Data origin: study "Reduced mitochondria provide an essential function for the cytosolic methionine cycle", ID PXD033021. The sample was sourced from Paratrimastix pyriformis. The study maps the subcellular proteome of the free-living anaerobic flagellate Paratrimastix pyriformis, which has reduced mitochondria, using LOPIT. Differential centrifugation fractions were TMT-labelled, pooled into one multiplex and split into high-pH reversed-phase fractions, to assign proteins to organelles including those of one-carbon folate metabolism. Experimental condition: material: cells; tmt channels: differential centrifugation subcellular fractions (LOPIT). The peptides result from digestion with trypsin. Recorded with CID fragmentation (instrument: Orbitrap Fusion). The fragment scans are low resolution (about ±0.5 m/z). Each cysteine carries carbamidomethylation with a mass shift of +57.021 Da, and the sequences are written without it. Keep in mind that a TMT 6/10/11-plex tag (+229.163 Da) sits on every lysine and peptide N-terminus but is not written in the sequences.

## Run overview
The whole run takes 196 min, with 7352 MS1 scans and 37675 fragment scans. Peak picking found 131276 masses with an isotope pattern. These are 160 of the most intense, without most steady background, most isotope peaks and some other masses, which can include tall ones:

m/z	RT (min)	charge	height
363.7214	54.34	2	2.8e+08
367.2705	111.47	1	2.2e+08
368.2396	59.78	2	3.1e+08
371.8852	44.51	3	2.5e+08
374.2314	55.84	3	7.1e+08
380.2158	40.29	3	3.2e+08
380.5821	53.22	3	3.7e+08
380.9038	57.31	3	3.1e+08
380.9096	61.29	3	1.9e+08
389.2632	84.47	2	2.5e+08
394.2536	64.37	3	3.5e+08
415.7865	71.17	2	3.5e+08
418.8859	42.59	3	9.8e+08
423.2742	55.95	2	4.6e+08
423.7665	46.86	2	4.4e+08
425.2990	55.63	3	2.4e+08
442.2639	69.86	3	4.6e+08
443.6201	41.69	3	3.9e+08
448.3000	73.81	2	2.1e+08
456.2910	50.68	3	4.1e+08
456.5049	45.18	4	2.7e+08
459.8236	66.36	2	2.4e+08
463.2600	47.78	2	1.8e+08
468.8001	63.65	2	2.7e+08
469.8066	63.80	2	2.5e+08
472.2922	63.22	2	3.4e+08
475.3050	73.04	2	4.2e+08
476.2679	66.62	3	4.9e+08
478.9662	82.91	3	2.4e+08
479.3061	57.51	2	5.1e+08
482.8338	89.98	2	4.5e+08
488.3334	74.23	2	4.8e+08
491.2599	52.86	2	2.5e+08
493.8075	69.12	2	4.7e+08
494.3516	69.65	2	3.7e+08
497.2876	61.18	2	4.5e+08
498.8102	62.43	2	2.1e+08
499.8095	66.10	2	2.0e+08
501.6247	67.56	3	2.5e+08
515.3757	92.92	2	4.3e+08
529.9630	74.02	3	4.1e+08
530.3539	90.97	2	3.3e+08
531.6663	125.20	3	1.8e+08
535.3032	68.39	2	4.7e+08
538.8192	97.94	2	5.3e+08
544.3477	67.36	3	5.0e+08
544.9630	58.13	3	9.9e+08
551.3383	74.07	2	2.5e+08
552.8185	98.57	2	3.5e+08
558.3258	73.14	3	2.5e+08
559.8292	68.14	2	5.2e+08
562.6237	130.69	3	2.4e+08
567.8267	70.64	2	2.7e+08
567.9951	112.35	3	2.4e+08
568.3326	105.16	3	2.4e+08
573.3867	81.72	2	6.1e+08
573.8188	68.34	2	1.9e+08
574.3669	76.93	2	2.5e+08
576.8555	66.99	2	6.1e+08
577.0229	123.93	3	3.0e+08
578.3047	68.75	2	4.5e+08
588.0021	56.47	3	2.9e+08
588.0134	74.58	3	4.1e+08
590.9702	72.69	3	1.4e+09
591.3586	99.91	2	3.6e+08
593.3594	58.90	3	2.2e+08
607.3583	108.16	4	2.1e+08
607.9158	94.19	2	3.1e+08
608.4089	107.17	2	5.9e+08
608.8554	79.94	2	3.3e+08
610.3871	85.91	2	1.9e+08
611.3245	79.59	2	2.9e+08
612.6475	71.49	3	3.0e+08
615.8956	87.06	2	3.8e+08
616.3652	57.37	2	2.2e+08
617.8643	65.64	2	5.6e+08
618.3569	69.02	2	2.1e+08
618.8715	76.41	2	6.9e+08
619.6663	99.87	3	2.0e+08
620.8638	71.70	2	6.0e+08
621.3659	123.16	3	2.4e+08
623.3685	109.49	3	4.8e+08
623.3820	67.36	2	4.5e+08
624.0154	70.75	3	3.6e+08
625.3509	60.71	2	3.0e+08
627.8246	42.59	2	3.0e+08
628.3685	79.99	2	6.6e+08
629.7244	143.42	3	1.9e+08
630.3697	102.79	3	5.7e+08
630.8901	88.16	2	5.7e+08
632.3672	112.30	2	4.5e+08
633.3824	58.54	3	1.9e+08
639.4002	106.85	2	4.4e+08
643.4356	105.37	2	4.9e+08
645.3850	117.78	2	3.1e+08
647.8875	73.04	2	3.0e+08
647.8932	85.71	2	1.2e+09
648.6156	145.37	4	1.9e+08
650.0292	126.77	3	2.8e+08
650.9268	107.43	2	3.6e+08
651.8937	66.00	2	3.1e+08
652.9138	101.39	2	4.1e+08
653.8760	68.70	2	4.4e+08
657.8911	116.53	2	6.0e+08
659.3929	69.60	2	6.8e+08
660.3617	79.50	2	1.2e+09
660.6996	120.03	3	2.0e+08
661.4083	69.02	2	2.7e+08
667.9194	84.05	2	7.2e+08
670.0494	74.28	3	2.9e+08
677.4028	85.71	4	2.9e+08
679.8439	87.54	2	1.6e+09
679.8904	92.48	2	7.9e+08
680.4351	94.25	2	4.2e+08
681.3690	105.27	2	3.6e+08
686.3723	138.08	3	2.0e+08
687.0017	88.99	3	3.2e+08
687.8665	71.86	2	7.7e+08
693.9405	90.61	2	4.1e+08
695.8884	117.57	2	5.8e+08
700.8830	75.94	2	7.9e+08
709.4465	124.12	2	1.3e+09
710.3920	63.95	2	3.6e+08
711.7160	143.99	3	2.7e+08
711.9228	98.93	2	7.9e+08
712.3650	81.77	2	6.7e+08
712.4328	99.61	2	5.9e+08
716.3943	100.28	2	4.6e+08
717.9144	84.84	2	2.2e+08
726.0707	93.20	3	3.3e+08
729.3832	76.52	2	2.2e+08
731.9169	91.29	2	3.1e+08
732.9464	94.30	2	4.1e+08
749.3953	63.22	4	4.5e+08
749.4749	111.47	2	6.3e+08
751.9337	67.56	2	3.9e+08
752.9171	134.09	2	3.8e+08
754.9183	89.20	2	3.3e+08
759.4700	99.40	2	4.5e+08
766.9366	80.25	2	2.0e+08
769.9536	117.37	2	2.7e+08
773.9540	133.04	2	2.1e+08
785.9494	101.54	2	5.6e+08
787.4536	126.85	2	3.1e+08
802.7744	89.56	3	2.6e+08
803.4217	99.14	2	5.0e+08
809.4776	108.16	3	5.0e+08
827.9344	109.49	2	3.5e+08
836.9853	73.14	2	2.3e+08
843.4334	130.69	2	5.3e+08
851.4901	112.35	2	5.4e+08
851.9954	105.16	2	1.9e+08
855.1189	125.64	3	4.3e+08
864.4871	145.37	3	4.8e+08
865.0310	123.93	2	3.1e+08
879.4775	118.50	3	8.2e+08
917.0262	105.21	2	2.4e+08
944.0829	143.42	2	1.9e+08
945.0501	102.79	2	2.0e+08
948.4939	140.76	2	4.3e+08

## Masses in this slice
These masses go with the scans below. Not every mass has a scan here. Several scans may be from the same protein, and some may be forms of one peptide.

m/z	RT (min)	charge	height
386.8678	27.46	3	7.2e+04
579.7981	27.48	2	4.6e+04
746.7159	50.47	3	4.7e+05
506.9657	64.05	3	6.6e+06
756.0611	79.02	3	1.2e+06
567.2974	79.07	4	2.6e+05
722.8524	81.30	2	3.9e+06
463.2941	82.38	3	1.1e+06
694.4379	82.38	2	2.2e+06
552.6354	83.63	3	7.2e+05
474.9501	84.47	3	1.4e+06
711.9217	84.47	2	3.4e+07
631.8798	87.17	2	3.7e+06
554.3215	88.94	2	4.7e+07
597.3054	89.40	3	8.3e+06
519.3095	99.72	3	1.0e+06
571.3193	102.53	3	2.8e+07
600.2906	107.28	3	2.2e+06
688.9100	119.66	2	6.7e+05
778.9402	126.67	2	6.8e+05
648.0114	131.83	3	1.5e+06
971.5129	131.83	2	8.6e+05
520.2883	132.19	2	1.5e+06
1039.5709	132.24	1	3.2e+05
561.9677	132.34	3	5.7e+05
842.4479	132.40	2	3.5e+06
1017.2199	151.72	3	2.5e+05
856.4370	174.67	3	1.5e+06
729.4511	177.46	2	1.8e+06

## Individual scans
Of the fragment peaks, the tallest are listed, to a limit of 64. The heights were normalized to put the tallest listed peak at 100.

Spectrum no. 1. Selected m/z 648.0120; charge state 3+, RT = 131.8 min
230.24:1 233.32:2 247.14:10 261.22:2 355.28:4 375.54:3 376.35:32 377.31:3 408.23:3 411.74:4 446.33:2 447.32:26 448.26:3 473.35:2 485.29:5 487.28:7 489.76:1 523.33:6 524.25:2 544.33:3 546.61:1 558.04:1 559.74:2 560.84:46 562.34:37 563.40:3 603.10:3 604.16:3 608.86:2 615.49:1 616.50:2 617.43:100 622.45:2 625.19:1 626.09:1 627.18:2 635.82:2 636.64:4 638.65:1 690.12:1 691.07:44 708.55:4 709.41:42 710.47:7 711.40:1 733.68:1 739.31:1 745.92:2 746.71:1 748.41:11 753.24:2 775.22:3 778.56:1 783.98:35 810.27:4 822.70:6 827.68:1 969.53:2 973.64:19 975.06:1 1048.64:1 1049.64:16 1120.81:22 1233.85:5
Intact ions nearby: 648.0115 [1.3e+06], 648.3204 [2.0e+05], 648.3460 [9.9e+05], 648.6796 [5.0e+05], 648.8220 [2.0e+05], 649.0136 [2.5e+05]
Matched peaks:
  376.35 y1
  447.32 y2
  562.34 y3
  709.41 y4
  355.28 y4^2
  822.70 y5
  411.74 y5^2
  485.29 y6^2
  810.27 b5
  973.64 b6
  487.28 b6^2
  1120.81 b7
  560.84 b7^2
  1233.85 b8
  617.43 b8^2
  691.07 b9^2
  748.41 b10^2
  783.98 b11^2
  544.33 y3-18
  377.31 y1 isotope
  448.26 y2 isotope
  563.40 y3 isotope
  710.47 y4 isotope
Candidate: MYTQGYFIFDAK
Estimated probability: 99%
Protein: Pyruvate:ferredoxin oxidoreductase (PAPYR_7937, A0ABQ8UEB4)

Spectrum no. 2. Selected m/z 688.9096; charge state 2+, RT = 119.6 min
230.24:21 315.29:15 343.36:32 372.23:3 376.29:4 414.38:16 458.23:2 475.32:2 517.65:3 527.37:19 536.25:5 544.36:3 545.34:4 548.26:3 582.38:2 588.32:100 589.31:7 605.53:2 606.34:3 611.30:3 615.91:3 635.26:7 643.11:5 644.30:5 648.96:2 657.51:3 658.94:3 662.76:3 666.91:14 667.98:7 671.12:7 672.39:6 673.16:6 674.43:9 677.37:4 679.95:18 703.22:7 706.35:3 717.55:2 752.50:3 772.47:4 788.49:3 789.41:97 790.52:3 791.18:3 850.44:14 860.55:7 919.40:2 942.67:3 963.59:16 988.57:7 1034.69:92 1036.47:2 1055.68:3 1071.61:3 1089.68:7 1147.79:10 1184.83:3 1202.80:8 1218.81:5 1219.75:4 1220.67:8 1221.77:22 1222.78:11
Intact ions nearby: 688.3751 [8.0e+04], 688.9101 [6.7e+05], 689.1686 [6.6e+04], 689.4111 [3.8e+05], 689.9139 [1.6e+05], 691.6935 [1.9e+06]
Matched peaks:
  588.32 y5
  850.44 y7
  963.59 y8
  1034.69 y9
  343.36 b1
  414.38 b2
  527.37 b3
  674.43 b4
  789.41 b5
  860.55 b6
  988.57 b7
  1089.68 b8
  1202.80 b9
  372.23 y3-17
  1071.61 b8-18
  315.29 a1
  679.95 p-18^2
  589.31 y5 isotope
  790.52 b5 isotope
Candidate: LALFDAQTLR
Estimated probability: 99%
Protein: FYVE-type domain-containing protein (PAPYR_6498, A0ABQ8UFA3)

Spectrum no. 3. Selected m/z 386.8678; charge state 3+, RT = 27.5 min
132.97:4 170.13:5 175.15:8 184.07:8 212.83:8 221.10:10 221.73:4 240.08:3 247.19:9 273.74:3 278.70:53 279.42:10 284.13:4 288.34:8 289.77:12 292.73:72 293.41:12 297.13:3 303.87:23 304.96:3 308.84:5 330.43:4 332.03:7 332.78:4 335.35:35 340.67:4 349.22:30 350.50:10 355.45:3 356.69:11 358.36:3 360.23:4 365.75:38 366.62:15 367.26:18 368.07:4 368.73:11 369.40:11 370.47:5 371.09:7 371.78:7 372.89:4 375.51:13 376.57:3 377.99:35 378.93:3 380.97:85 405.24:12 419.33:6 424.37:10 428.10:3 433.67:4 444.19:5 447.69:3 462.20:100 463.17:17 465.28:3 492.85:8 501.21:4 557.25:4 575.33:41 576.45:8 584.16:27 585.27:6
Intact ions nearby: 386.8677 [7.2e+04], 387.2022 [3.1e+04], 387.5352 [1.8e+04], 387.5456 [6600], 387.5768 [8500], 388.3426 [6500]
Matched peaks:
  175.15 y1
  405.24 y3
  462.20 y4
  575.33 y5
  288.34 y5^2
  367.26 b1
  424.37 b2
  212.83 b2^2
  584.16 b3
  292.73 b3^2
  349.22 b4^2
  377.99 b5^2
  492.85 b7^2
  380.97 p-18^3
  368.07 b1 isotope
  463.17 y4 isotope
  576.45 y5 isotope
  585.27 b3 isotope
Candidate: HGCLGTER
Estimated probability: 99%
Protein: Geranylgeranyl transferase type-2 subunit alpha (PAPYR_530, A0ABQ8UWR1)

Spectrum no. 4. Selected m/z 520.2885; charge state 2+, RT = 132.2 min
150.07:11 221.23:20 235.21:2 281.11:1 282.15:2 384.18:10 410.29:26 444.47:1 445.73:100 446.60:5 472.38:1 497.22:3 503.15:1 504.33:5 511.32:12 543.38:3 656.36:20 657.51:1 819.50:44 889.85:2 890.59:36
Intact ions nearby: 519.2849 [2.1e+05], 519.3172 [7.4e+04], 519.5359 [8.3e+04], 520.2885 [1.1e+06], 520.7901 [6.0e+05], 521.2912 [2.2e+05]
Matched peaks:
  150.07 y1
  221.23 y2
  384.18 y3
  497.22 y4
  472.38 b2
  543.38 b3
  656.36 b4
  819.50 b5
  890.59 b6
  511.32 p-18^2
  657.51 b4 isotope
Candidate: ELALYAM
Estimated probability: 99%
Protein: Pyruvate:ferredoxin oxidoreductase (PAPYR_7937, A0ABQ8UEB4)

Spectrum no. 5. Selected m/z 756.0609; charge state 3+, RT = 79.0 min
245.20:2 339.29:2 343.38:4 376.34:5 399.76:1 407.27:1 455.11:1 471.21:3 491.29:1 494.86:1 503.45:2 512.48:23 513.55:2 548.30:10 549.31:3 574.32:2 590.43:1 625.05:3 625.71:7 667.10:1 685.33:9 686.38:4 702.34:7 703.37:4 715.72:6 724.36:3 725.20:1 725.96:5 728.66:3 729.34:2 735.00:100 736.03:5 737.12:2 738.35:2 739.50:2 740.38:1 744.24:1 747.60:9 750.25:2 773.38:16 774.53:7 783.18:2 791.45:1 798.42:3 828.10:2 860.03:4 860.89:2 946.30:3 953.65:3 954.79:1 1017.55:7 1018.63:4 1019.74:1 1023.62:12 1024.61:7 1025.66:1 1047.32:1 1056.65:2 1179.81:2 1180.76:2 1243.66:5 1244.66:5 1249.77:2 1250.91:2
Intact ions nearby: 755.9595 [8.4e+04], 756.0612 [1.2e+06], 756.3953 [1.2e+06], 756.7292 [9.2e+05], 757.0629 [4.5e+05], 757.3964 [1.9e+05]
Matched peaks:
  376.34 y1
  548.30 y3
  343.38 y4^2
  798.42 y5
  1023.62 y7
  512.48 y7^2
  747.60 y11^2
  702.34 b4
  773.38 b5
  1017.55 b7
  1243.66 b9
  735.00 b11^2
  860.03 b13^2
  725.96 b11-18^2
  685.33 y4 or b4-17
  549.31 y3 isotope
  703.37 b4 isotope
  774.53 b5 isotope
  1018.63 b7 isotope
  1024.61 y7 isotope
  1244.66 b9 isotope
Candidate: SWAQAPM(+15.99)PEPQLHGDK
Estimated probability: 99%
Protein: Pyruvate:ferredoxin oxidoreductase (PAPYR_7937, A0ABQ8UEB4)

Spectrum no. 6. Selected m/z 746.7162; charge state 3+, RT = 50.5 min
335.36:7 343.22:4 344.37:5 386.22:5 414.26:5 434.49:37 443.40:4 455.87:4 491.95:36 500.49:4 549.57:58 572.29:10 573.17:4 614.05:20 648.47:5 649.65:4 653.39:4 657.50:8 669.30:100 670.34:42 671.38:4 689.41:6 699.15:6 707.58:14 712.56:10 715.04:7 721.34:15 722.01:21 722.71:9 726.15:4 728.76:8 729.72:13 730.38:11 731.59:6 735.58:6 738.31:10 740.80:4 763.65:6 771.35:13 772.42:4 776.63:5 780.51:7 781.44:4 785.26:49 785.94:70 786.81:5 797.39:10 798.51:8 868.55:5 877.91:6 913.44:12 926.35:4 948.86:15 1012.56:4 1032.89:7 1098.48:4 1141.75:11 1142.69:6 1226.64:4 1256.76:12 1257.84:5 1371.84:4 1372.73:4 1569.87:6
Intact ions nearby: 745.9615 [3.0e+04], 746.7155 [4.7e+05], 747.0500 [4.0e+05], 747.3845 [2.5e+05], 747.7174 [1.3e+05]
Matched peaks:
  343.22 y3
  414.26 y4
  572.29 y6
  669.30 y7
  335.36 y7^2
  797.39 y8
  1012.56 y10
  1256.76 y12
  386.22 b1
  434.49 b6^2
  491.95 b7^2
  549.57 b8^2
  1226.64 b9
  614.05 b9^2
  657.50 b10^2
  721.34 b11^2
  1569.87 b12
  785.26 b12^2
  913.44 b15^2
  948.86 b16^2
  648.47 b10-18^2
  712.56 b11-18^2
  868.55 b14-18^2
  653.39 a4
  573.17 y6 isotope
  670.34 y7 isotope
  1257.84 y12 isotope
Candidate: RPVVADDDESQQPSAAPAR
Estimated probability: 99%
Protein: protein-serine/threonine phosphatase (PAPYR_7188, A0ABQ8UDQ0)

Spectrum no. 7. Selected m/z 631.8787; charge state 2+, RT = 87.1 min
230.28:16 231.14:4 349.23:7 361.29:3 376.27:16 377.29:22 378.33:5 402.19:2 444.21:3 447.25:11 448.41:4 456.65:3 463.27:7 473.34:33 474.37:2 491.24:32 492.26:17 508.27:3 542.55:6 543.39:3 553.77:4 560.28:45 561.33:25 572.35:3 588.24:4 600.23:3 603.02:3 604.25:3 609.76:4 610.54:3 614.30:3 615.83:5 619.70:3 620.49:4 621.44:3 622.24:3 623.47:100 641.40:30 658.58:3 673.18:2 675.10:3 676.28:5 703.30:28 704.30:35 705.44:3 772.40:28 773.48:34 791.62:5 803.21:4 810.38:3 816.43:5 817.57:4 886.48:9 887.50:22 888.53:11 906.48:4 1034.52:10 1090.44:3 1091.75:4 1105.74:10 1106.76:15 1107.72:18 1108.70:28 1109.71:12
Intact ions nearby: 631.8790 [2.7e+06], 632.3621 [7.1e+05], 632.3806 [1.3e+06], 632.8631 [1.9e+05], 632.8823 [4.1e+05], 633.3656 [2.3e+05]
Matched peaks:
  376.27 y1
  447.25 y2
  772.40 y5
  886.48 y6
  377.29 b1
  491.24 b2
  588.24 b3
  703.30 b4
  816.43 b5
  887.50 b6
  473.34 b2-18
  349.23 a1
  463.27 a2
  560.28 a3 or y3
  378.33 b1 isotope
  448.41 y2 isotope
  474.37 b2-18 isotope
  888.53 b6 isotope
Candidate: FNPDLAK
Estimated probability: 99%
Protein: Pyruvate:ferredoxin oxidoreductase (PAPYR_7937, A0ABQ8UEB4)

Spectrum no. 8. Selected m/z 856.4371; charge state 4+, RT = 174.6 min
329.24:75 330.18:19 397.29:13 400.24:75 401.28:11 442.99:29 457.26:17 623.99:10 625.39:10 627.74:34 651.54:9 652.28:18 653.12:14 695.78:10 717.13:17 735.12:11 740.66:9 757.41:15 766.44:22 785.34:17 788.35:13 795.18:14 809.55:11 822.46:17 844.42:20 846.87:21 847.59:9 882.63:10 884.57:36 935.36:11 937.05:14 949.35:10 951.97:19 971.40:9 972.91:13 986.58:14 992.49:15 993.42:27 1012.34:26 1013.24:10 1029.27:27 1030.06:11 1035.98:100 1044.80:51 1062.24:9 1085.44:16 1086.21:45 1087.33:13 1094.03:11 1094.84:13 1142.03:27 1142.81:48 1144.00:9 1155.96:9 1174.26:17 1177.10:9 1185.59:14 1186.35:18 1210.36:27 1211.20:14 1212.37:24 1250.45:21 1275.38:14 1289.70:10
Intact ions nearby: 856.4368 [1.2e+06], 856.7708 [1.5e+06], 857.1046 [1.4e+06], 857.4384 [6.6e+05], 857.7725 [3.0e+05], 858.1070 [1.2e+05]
Matched peaks: none
Candidate: not identified

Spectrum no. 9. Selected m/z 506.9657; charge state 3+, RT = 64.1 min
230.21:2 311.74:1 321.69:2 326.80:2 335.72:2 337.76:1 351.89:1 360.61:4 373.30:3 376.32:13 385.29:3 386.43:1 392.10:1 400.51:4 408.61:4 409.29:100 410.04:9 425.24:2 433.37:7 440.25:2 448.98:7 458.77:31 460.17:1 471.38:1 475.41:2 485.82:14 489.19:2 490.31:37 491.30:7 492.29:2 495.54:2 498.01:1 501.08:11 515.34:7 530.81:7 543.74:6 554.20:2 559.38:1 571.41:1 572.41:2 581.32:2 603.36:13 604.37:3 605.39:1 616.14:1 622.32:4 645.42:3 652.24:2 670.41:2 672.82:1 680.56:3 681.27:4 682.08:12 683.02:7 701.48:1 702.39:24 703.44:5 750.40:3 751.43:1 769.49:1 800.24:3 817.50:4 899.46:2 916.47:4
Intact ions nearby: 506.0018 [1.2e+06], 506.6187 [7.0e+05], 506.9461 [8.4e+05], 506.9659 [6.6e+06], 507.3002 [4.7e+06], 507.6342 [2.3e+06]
Matched peaks:
  376.32 y1
  433.37 y2
  490.31 y3
  603.36 y4
  916.47 b6
  458.77 b6^2
  515.34 b7^2
  543.74 b8^2
  899.46 b6-17
  409.29 y6^2 or b5^2
  702.39 b4 or y5
  501.08 p-18^3
  491.30 y3 isotope
  604.37 y4 isotope
Candidate: RGQMDVLGGK
Estimated probability: 99%
Protein: Pyruvate:ferredoxin oxidoreductase (PAPYR_7937, A0ABQ8UEB4)

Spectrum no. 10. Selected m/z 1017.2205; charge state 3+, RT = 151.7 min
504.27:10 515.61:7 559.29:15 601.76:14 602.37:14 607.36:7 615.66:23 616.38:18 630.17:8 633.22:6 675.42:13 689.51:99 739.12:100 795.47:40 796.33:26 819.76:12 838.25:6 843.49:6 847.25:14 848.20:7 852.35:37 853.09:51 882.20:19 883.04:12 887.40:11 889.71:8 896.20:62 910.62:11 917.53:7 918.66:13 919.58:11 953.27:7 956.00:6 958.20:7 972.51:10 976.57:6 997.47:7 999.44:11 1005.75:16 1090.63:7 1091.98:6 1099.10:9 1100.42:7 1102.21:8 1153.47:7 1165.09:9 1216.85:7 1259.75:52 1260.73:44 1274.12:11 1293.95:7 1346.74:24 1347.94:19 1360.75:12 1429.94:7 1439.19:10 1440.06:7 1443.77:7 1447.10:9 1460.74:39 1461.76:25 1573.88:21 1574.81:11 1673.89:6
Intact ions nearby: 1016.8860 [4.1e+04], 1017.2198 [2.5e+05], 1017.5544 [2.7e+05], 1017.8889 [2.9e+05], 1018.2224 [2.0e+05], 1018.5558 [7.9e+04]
Matched peaks:
  504.27 y4
  976.57 y8
  1259.75 y10
  1346.74 y11
  1460.74 y12
  1573.88 y13
  910.62 y15^2
  559.29 b6^2
  689.51 b8^2
  739.12 b9^2
  795.47 b10^2
  852.35 b11^2
  896.20 b12^2
  1102.21 b15^2
  1274.12 b18^2
  616.38 y5-17
  1443.77 y12-17
  958.20 y16-18^2
  843.49 b11-18^2
  1260.73 y10 isotope
  1347.94 y11 isotope
  1461.76 y12 isotope
  1574.81 y13 isotope
Candidate: TMKPNSIFVLNSPWETLESLER
Estimated probability: 99%
Protein: Pyruvate:ferredoxin oxidoreductase (PAPYR_7937, A0ABQ8UEB4)

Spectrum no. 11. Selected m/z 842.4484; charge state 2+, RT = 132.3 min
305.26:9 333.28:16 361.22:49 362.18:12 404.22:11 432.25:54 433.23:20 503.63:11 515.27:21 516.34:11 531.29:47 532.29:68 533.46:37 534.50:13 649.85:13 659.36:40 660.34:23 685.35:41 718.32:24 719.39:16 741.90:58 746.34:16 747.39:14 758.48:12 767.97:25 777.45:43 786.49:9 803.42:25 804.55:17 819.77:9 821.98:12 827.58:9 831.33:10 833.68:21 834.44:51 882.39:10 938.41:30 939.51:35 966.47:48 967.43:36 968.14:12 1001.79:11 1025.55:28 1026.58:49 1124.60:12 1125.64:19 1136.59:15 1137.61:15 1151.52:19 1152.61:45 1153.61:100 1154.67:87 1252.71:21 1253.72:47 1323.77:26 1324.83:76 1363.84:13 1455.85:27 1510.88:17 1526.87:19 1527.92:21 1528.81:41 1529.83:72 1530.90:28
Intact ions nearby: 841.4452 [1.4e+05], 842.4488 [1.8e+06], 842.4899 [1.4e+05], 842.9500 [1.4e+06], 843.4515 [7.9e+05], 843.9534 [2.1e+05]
Matched peaks:
  532.29 y4
  718.32 y5
  938.41 y7
  1025.55 y8
  1153.61 y9
  1252.71 y10
  1323.77 y11
  361.22 b1
  432.25 b2
  531.29 b3
  659.36 b4
  746.34 b5
  803.42 b6
  966.47 b7
  1152.61 b8
  515.27 y4-17
  1136.59 y9-17
  786.49 b6-17
  333.28 a1
  404.22 a2
  1124.60 a8
  833.68 p-18^2
  362.18 b1 isotope
  433.23 b2 isotope
  967.43 b7 isotope
  1154.67 y9 isotope
Candidate: MAVQSGYWPLFR
Estimated probability: 99%
Protein: Pyruvate:ferredoxin oxidoreductase (PAPYR_7937, A0ABQ8UEB4)

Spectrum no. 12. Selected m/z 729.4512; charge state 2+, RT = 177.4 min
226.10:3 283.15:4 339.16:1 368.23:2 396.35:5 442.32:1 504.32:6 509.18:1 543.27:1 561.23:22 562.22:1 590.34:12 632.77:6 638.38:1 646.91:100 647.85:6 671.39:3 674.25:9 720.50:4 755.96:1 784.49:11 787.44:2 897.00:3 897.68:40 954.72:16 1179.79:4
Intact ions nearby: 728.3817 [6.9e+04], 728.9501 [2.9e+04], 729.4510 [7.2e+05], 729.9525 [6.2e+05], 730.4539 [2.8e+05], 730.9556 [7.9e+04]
Matched peaks:
  504.32 y4
  561.23 y5
  674.25 y6
  442.32 b2
  671.39 b4
  784.49 b5
  897.68 b6
  954.72 b7
  1179.79 b9
  720.50 p-18^2
  562.22 y5 isotope
Candidate: LVTQLLGPQIF
Estimated probability: 99%
Protein: Pyruvate:ferredoxin oxidoreductase (PAPYR_7937, A0ABQ8UEB4)

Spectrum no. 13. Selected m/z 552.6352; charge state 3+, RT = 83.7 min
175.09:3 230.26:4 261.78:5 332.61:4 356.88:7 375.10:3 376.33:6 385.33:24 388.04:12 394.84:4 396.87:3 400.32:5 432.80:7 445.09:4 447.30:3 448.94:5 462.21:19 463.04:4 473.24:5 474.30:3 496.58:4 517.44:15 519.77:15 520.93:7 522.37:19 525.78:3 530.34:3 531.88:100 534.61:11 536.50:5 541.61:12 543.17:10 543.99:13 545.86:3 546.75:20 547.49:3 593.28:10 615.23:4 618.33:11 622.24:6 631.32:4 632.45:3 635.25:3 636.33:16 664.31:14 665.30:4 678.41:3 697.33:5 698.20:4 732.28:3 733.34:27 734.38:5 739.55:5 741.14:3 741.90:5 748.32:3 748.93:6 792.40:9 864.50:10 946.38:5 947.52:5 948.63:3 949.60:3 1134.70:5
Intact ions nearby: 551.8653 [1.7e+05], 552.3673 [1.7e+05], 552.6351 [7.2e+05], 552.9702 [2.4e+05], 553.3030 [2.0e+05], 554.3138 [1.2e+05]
Matched peaks:
  175.09 y1
  385.33 y3
  522.37 y4
  593.28 y5
  664.31 y6
  332.61 y6^2
  792.40 y7
  396.87 y7^2
  462.21 y8^2
  519.77 y9^2
  678.41 y12^2
  400.32 b2
  618.33 b4
  733.34 b5
  864.50 b6
  432.80 b6^2
  531.88 b8^2
  636.33 b10^2
  665.30 y6 isotope
  734.38 b5 isotope
Candidate: AVFAN(+0.98)MQAAHPIR
Estimated probability: 99%
Protein: Pyruvate:ferredoxin oxidoreductase (PAPYR_7937, A0ABQ8UEB4)

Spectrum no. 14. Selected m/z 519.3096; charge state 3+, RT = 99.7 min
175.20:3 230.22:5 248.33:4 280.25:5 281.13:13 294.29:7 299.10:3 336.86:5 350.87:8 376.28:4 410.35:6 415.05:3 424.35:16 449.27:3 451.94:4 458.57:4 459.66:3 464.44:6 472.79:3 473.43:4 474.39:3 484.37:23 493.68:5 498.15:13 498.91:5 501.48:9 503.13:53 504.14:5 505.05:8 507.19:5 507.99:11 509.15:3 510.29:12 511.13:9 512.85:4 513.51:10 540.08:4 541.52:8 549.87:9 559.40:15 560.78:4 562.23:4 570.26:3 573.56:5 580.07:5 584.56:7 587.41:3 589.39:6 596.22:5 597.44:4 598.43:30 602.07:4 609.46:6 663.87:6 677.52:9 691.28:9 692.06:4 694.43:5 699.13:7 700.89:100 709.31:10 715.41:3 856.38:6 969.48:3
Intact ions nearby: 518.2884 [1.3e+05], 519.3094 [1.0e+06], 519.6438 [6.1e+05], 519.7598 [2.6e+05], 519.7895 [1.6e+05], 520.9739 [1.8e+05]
Matched peaks:
  175.20 y1
  562.23 y4
  709.31 y5
  856.38 y6
  969.48 y7
  587.41 b1
  350.87 b2^2
  424.35 b3^2
  498.15 b4^2
  541.52 b5^2
  598.43 b6^2
  559.40 a1
  691.28 b7^2 or y5-18
  513.51 p-18^3
Candidate: KLFFSNWR
Estimated probability: 99%
Protein: Pre-mRNA-splicing factor prp5 (PAPYR_3289, A0ABQ8UP91)

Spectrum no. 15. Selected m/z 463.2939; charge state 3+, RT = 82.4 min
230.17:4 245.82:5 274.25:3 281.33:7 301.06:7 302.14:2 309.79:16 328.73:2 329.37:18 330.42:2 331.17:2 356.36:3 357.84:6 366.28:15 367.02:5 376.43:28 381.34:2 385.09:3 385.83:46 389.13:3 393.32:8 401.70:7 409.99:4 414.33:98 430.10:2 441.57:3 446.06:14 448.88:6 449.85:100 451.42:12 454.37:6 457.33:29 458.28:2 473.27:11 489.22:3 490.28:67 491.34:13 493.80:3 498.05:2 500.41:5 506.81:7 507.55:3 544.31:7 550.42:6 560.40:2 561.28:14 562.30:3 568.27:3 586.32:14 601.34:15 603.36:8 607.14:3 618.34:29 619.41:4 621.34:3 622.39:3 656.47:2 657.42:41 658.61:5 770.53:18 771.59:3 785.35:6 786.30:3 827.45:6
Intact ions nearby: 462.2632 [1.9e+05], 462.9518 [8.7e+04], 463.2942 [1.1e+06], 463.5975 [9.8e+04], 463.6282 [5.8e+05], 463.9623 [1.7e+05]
Matched peaks:
  490.28 y2
  561.28 y3
  618.34 y4
  309.79 y4^2
  366.28 y5^2
  401.70 y6^2
  451.42 y7^2
  586.32 b4
  657.42 b5
  770.53 b6
  385.83 b6^2
  827.45 b7
  414.33 b7^2
  449.85 b8^2
  506.81 b9^2
  473.27 y2-17
  544.31 y3-17
  601.34 y4-17
  329.37 b5^2 or b1
  457.33 p-18^3
  491.34 y2 isotope
  562.30 y3 isotope
  619.41 y4 isotope
  658.61 b5 isotope
  771.59 b6 isotope
Candidate: VASVALGANK
Estimated probability: 99%
Protein: Pyruvate:ferredoxin oxidoreductase (PAPYR_7937, A0ABQ8UEB4)

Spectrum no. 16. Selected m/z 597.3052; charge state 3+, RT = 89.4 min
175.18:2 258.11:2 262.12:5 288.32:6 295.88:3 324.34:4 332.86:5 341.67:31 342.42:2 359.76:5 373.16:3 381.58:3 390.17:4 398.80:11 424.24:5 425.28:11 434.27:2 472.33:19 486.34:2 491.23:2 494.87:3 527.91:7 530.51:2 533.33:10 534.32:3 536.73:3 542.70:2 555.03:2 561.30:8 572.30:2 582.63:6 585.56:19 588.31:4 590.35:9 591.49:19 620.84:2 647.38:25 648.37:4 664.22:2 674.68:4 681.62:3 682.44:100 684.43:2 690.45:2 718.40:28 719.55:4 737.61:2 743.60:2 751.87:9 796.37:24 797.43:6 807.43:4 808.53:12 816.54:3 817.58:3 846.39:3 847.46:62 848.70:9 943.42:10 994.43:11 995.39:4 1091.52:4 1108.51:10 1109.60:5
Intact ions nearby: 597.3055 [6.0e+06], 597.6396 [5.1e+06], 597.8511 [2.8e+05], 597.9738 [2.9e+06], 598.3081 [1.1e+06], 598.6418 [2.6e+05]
Matched peaks:
  175.18 y1
  288.32 y2
  425.28 y3
  682.44 y5
  341.67 y5^2
  796.37 y6
  398.80 y6^2
  943.42 y7
  472.33 y7^2
  536.73 y8^2
  434.27 b2
  533.33 b3
  590.35 b4
  647.38 b5
  718.40 b6
  847.46 b7
  424.24 b7^2
  994.43 b8
  1108.51 b9
  751.87 b12^2
  808.53 b13^2
  1091.52 b9-17
  690.45 a6
  591.49 p-18^3
  534.32 b3 isotope
  648.37 b5 isotope
  719.55 b6 isotope
  797.43 y6 isotope
  995.39 b8 isotope
  1109.60 b9 isotope
Candidate: FGVGGAEFNPCHIR
Estimated probability: 99%
Protein: Pyruvate:ferredoxin oxidoreductase (PAPYR_7937, A0ABQ8UEB4)

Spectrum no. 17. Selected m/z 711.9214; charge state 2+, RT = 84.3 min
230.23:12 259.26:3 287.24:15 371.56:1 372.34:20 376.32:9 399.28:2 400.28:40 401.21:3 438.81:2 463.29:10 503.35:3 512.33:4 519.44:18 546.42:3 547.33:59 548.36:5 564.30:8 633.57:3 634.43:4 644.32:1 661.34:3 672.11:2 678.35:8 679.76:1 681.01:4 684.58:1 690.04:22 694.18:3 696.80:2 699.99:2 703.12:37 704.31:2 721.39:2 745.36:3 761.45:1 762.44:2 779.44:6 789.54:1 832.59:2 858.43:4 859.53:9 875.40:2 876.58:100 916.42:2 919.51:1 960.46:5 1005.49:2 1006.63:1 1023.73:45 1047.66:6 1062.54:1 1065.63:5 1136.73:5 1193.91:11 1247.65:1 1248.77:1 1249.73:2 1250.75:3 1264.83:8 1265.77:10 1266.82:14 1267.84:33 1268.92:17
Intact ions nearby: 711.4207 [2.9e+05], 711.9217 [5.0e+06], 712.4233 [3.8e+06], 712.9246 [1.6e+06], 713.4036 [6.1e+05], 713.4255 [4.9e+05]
Matched peaks:
  376.32 y1
  463.29 y2
  564.30 y3
  678.35 y4
  779.44 y5
  876.58 y6
  1023.73 y7
  512.33 y7^2
  1136.73 y8
  287.24 b1
  400.28 b2
  547.33 b3
  745.36 b5
  859.53 b6
  960.46 b7
  1047.66 b8
  546.42 y3-18
  661.34 y4-17
  858.43 y6-18
  503.35 y7-18^2
  259.26 a1
  372.34 a2
  519.44 a3
  703.12 p-18^2
  401.21 b2 isotope
  548.36 b3 isotope
Candidate: GIFPTNTSK
Estimated probability: 99%
Protein: Pyruvate:ferredoxin oxidoreductase (PAPYR_7937, A0ABQ8UEB4)

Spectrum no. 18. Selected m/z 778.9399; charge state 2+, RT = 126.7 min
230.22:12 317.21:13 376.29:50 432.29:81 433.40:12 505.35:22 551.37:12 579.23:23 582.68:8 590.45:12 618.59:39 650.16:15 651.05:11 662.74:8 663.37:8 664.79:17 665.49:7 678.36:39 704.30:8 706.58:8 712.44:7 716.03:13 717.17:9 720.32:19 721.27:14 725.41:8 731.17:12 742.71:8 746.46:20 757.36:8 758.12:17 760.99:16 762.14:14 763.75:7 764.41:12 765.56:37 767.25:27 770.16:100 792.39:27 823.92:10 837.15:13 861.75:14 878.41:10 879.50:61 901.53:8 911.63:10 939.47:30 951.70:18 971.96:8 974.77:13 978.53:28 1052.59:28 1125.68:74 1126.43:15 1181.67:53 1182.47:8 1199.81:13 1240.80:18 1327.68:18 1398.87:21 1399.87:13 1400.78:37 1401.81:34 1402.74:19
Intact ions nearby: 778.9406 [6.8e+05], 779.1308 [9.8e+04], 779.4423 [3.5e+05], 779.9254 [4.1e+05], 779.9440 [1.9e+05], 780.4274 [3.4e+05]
Matched peaks:
  376.29 y1
  505.35 y2
  618.59 y3
  765.56 y4
  879.50 y5
  978.53 y6
  1125.68 y7
  1240.80 y8
  317.21 b1
  432.29 b2
  579.23 b3
  678.36 b4
  792.39 b5
  939.47 b6
  1052.59 b7
  1181.67 b8
  551.37 a3
  764.41 a5
  770.16 p-18^2
  433.40 b2 isotope
Candidate: SDFVNFLEK
Estimated probability: 99%
Protein: Geranylgeranyl transferase type-2 subunit alpha (PAPYR_530, A0ABQ8UWR1)

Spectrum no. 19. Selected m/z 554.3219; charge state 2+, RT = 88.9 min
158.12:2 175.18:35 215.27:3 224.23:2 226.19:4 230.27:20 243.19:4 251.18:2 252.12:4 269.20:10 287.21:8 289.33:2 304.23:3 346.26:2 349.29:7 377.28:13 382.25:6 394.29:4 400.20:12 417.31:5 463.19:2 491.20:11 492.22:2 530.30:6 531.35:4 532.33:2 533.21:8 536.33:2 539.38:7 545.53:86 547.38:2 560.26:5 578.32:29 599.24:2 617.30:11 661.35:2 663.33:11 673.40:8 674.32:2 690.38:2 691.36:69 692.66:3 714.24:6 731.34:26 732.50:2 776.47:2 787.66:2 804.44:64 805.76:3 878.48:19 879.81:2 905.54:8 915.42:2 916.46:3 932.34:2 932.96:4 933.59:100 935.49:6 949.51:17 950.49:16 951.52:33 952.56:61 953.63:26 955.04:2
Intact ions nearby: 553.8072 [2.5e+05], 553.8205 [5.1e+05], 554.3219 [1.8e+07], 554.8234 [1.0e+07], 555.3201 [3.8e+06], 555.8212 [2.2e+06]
Matched peaks:
  175.18 y1
  304.23 y2
  417.31 y3
  530.30 y4
  617.30 y5
  731.34 y6
  377.28 b1
  491.20 b2
  578.32 b3
  691.36 b4
  804.44 b5
  933.59 b6
  400.20 y3-17
  560.26 b3-18
  673.40 b4-18
  916.46 b6-17
  349.29 a1
  463.19 a2
  663.33 a4
  776.47 a5
  905.54 a6
  545.53 p-18^2
  492.22 b2 isotope
  732.50 y6 isotope
Candidate: FNSILER
Estimated probability: 99%
Protein: Pyruvate:ferredoxin oxidoreductase (PAPYR_7937, A0ABQ8UEB4)

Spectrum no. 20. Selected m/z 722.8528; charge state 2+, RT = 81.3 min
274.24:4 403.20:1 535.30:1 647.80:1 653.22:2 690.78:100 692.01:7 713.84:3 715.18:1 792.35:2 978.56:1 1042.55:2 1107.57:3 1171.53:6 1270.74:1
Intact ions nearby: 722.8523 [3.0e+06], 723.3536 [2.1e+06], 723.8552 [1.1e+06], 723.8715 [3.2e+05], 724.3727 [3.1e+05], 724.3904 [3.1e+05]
Matched peaks:
  274.24 y2
  403.20 y3
  792.35 y6
  1042.55 b6
  1171.53 b7
  713.84 p-18^2
Candidate: EM(+15.99)FPYEEVR
Estimated probability: 90%
Protein: Pyruvate:ferredoxin oxidoreductase (PAPYR_7937, A0ABQ8UEB4)

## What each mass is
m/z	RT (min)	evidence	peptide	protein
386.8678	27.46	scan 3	HGCLGTER	Geranylgeranyl transferase type-2 subunit alpha (A0ABQ8UWR1)
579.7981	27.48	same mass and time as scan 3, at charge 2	HGCLGTER	Geranylgeranyl transferase type-2 subunit alpha (A0ABQ8UWR1)
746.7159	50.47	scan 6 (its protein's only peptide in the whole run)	RPVVADDDESQQPSAAPAR	protein-serine/threonine phosphatase (A0ABQ8UDQ0) (rests on one peptide)
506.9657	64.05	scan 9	RGQMDVLGGK	Pyruvate:ferredoxin oxidoreductase (A0ABQ8UEB4)
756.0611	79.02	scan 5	SWAQAPM(+15.99)PEPQLHGDK	Pyruvate:ferredoxin oxidoreductase (A0ABQ8UEB4)
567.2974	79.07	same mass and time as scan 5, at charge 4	SWAQAPM(+15.99)PEPQLHGDK	Pyruvate:ferredoxin oxidoreductase (A0ABQ8UEB4)
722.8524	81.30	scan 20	EM(+15.99)FPYEEVR	Pyruvate:ferredoxin oxidoreductase (A0ABQ8UEB4)
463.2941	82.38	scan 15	VASVALGANK	Pyruvate:ferredoxin oxidoreductase (A0ABQ8UEB4)
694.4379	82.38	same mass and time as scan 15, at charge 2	VASVALGANK	Pyruvate:ferredoxin oxidoreductase (A0ABQ8UEB4)
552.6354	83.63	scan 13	AVFAN(+0.98)MQAAHPIR	Pyruvate:ferredoxin oxidoreductase (A0ABQ8UEB4)
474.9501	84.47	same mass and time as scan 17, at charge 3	GIFPTNTSK	Pyruvate:ferredoxin oxidoreductase (A0ABQ8UEB4)
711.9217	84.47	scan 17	GIFPTNTSK	Pyruvate:ferredoxin oxidoreductase (A0ABQ8UEB4)
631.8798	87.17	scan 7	FNPDLAK	Pyruvate:ferredoxin oxidoreductase (A0ABQ8UEB4)
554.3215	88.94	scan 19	FNSILER	Pyruvate:ferredoxin oxidoreductase (A0ABQ8UEB4)
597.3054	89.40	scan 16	FGVGGAEFNPCHIR	Pyruvate:ferredoxin oxidoreductase (A0ABQ8UEB4)
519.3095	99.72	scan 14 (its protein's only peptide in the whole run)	KLFFSNWR	Pre-mRNA-splicing factor prp5 (A0ABQ8UP91) (rests on one peptide)
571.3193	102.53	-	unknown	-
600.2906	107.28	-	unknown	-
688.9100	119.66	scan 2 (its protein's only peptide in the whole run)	LALFDAQTLR	FYVE-type domain-containing protein (A0ABQ8UFA3) (rests on one peptide)
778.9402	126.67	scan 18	SDFVNFLEK	Geranylgeranyl transferase type-2 subunit alpha (A0ABQ8UWR1)
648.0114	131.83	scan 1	MYTQGYFIFDAK	Pyruvate:ferredoxin oxidoreductase (A0ABQ8UEB4)
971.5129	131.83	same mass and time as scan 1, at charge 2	MYTQGYFIFDAK	Pyruvate:ferredoxin oxidoreductase (A0ABQ8UEB4)
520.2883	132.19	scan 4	ELALYAM	Pyruvate:ferredoxin oxidoreductase (A0ABQ8UEB4)
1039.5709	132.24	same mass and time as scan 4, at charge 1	ELALYAM	Pyruvate:ferredoxin oxidoreductase (A0ABQ8UEB4)
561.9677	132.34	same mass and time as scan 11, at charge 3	MAVQSGYWPLFR	Pyruvate:ferredoxin oxidoreductase (A0ABQ8UEB4)
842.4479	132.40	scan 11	MAVQSGYWPLFR	Pyruvate:ferredoxin oxidoreductase (A0ABQ8UEB4)
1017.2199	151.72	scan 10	TMKPNSIFVLNSPWETLESLER	Pyruvate:ferredoxin oxidoreductase (A0ABQ8UEB4)
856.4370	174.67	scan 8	unknown	-
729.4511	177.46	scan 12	LVTQLLGPQIF	Pyruvate:ferredoxin oxidoreductase (A0ABQ8UEB4)

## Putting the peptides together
- Scans 1, 4, 5, 7, 9, 10, 11, 12, 13, 15, 16, 17, 19 and 20: 14 peptides of Pyruvate:ferredoxin oxidoreductase (PAPYR_7937, A0ABQ8UEB4). These scans cover residues 195-203, 389-425, 494-505, 550-571, 668-683, 712-720, 875-885, 1049-1055, 1062-1071, 1114-1132 and 1174-1180 of its 1274 residues.
- Scans 3 and 18: 2 peptides of Geranylgeranyl transferase type-2 subunit alpha (PAPYR_530, A0ABQ8UWR1). These scans cover residues 78-86 and 554-561 of its 852 residues.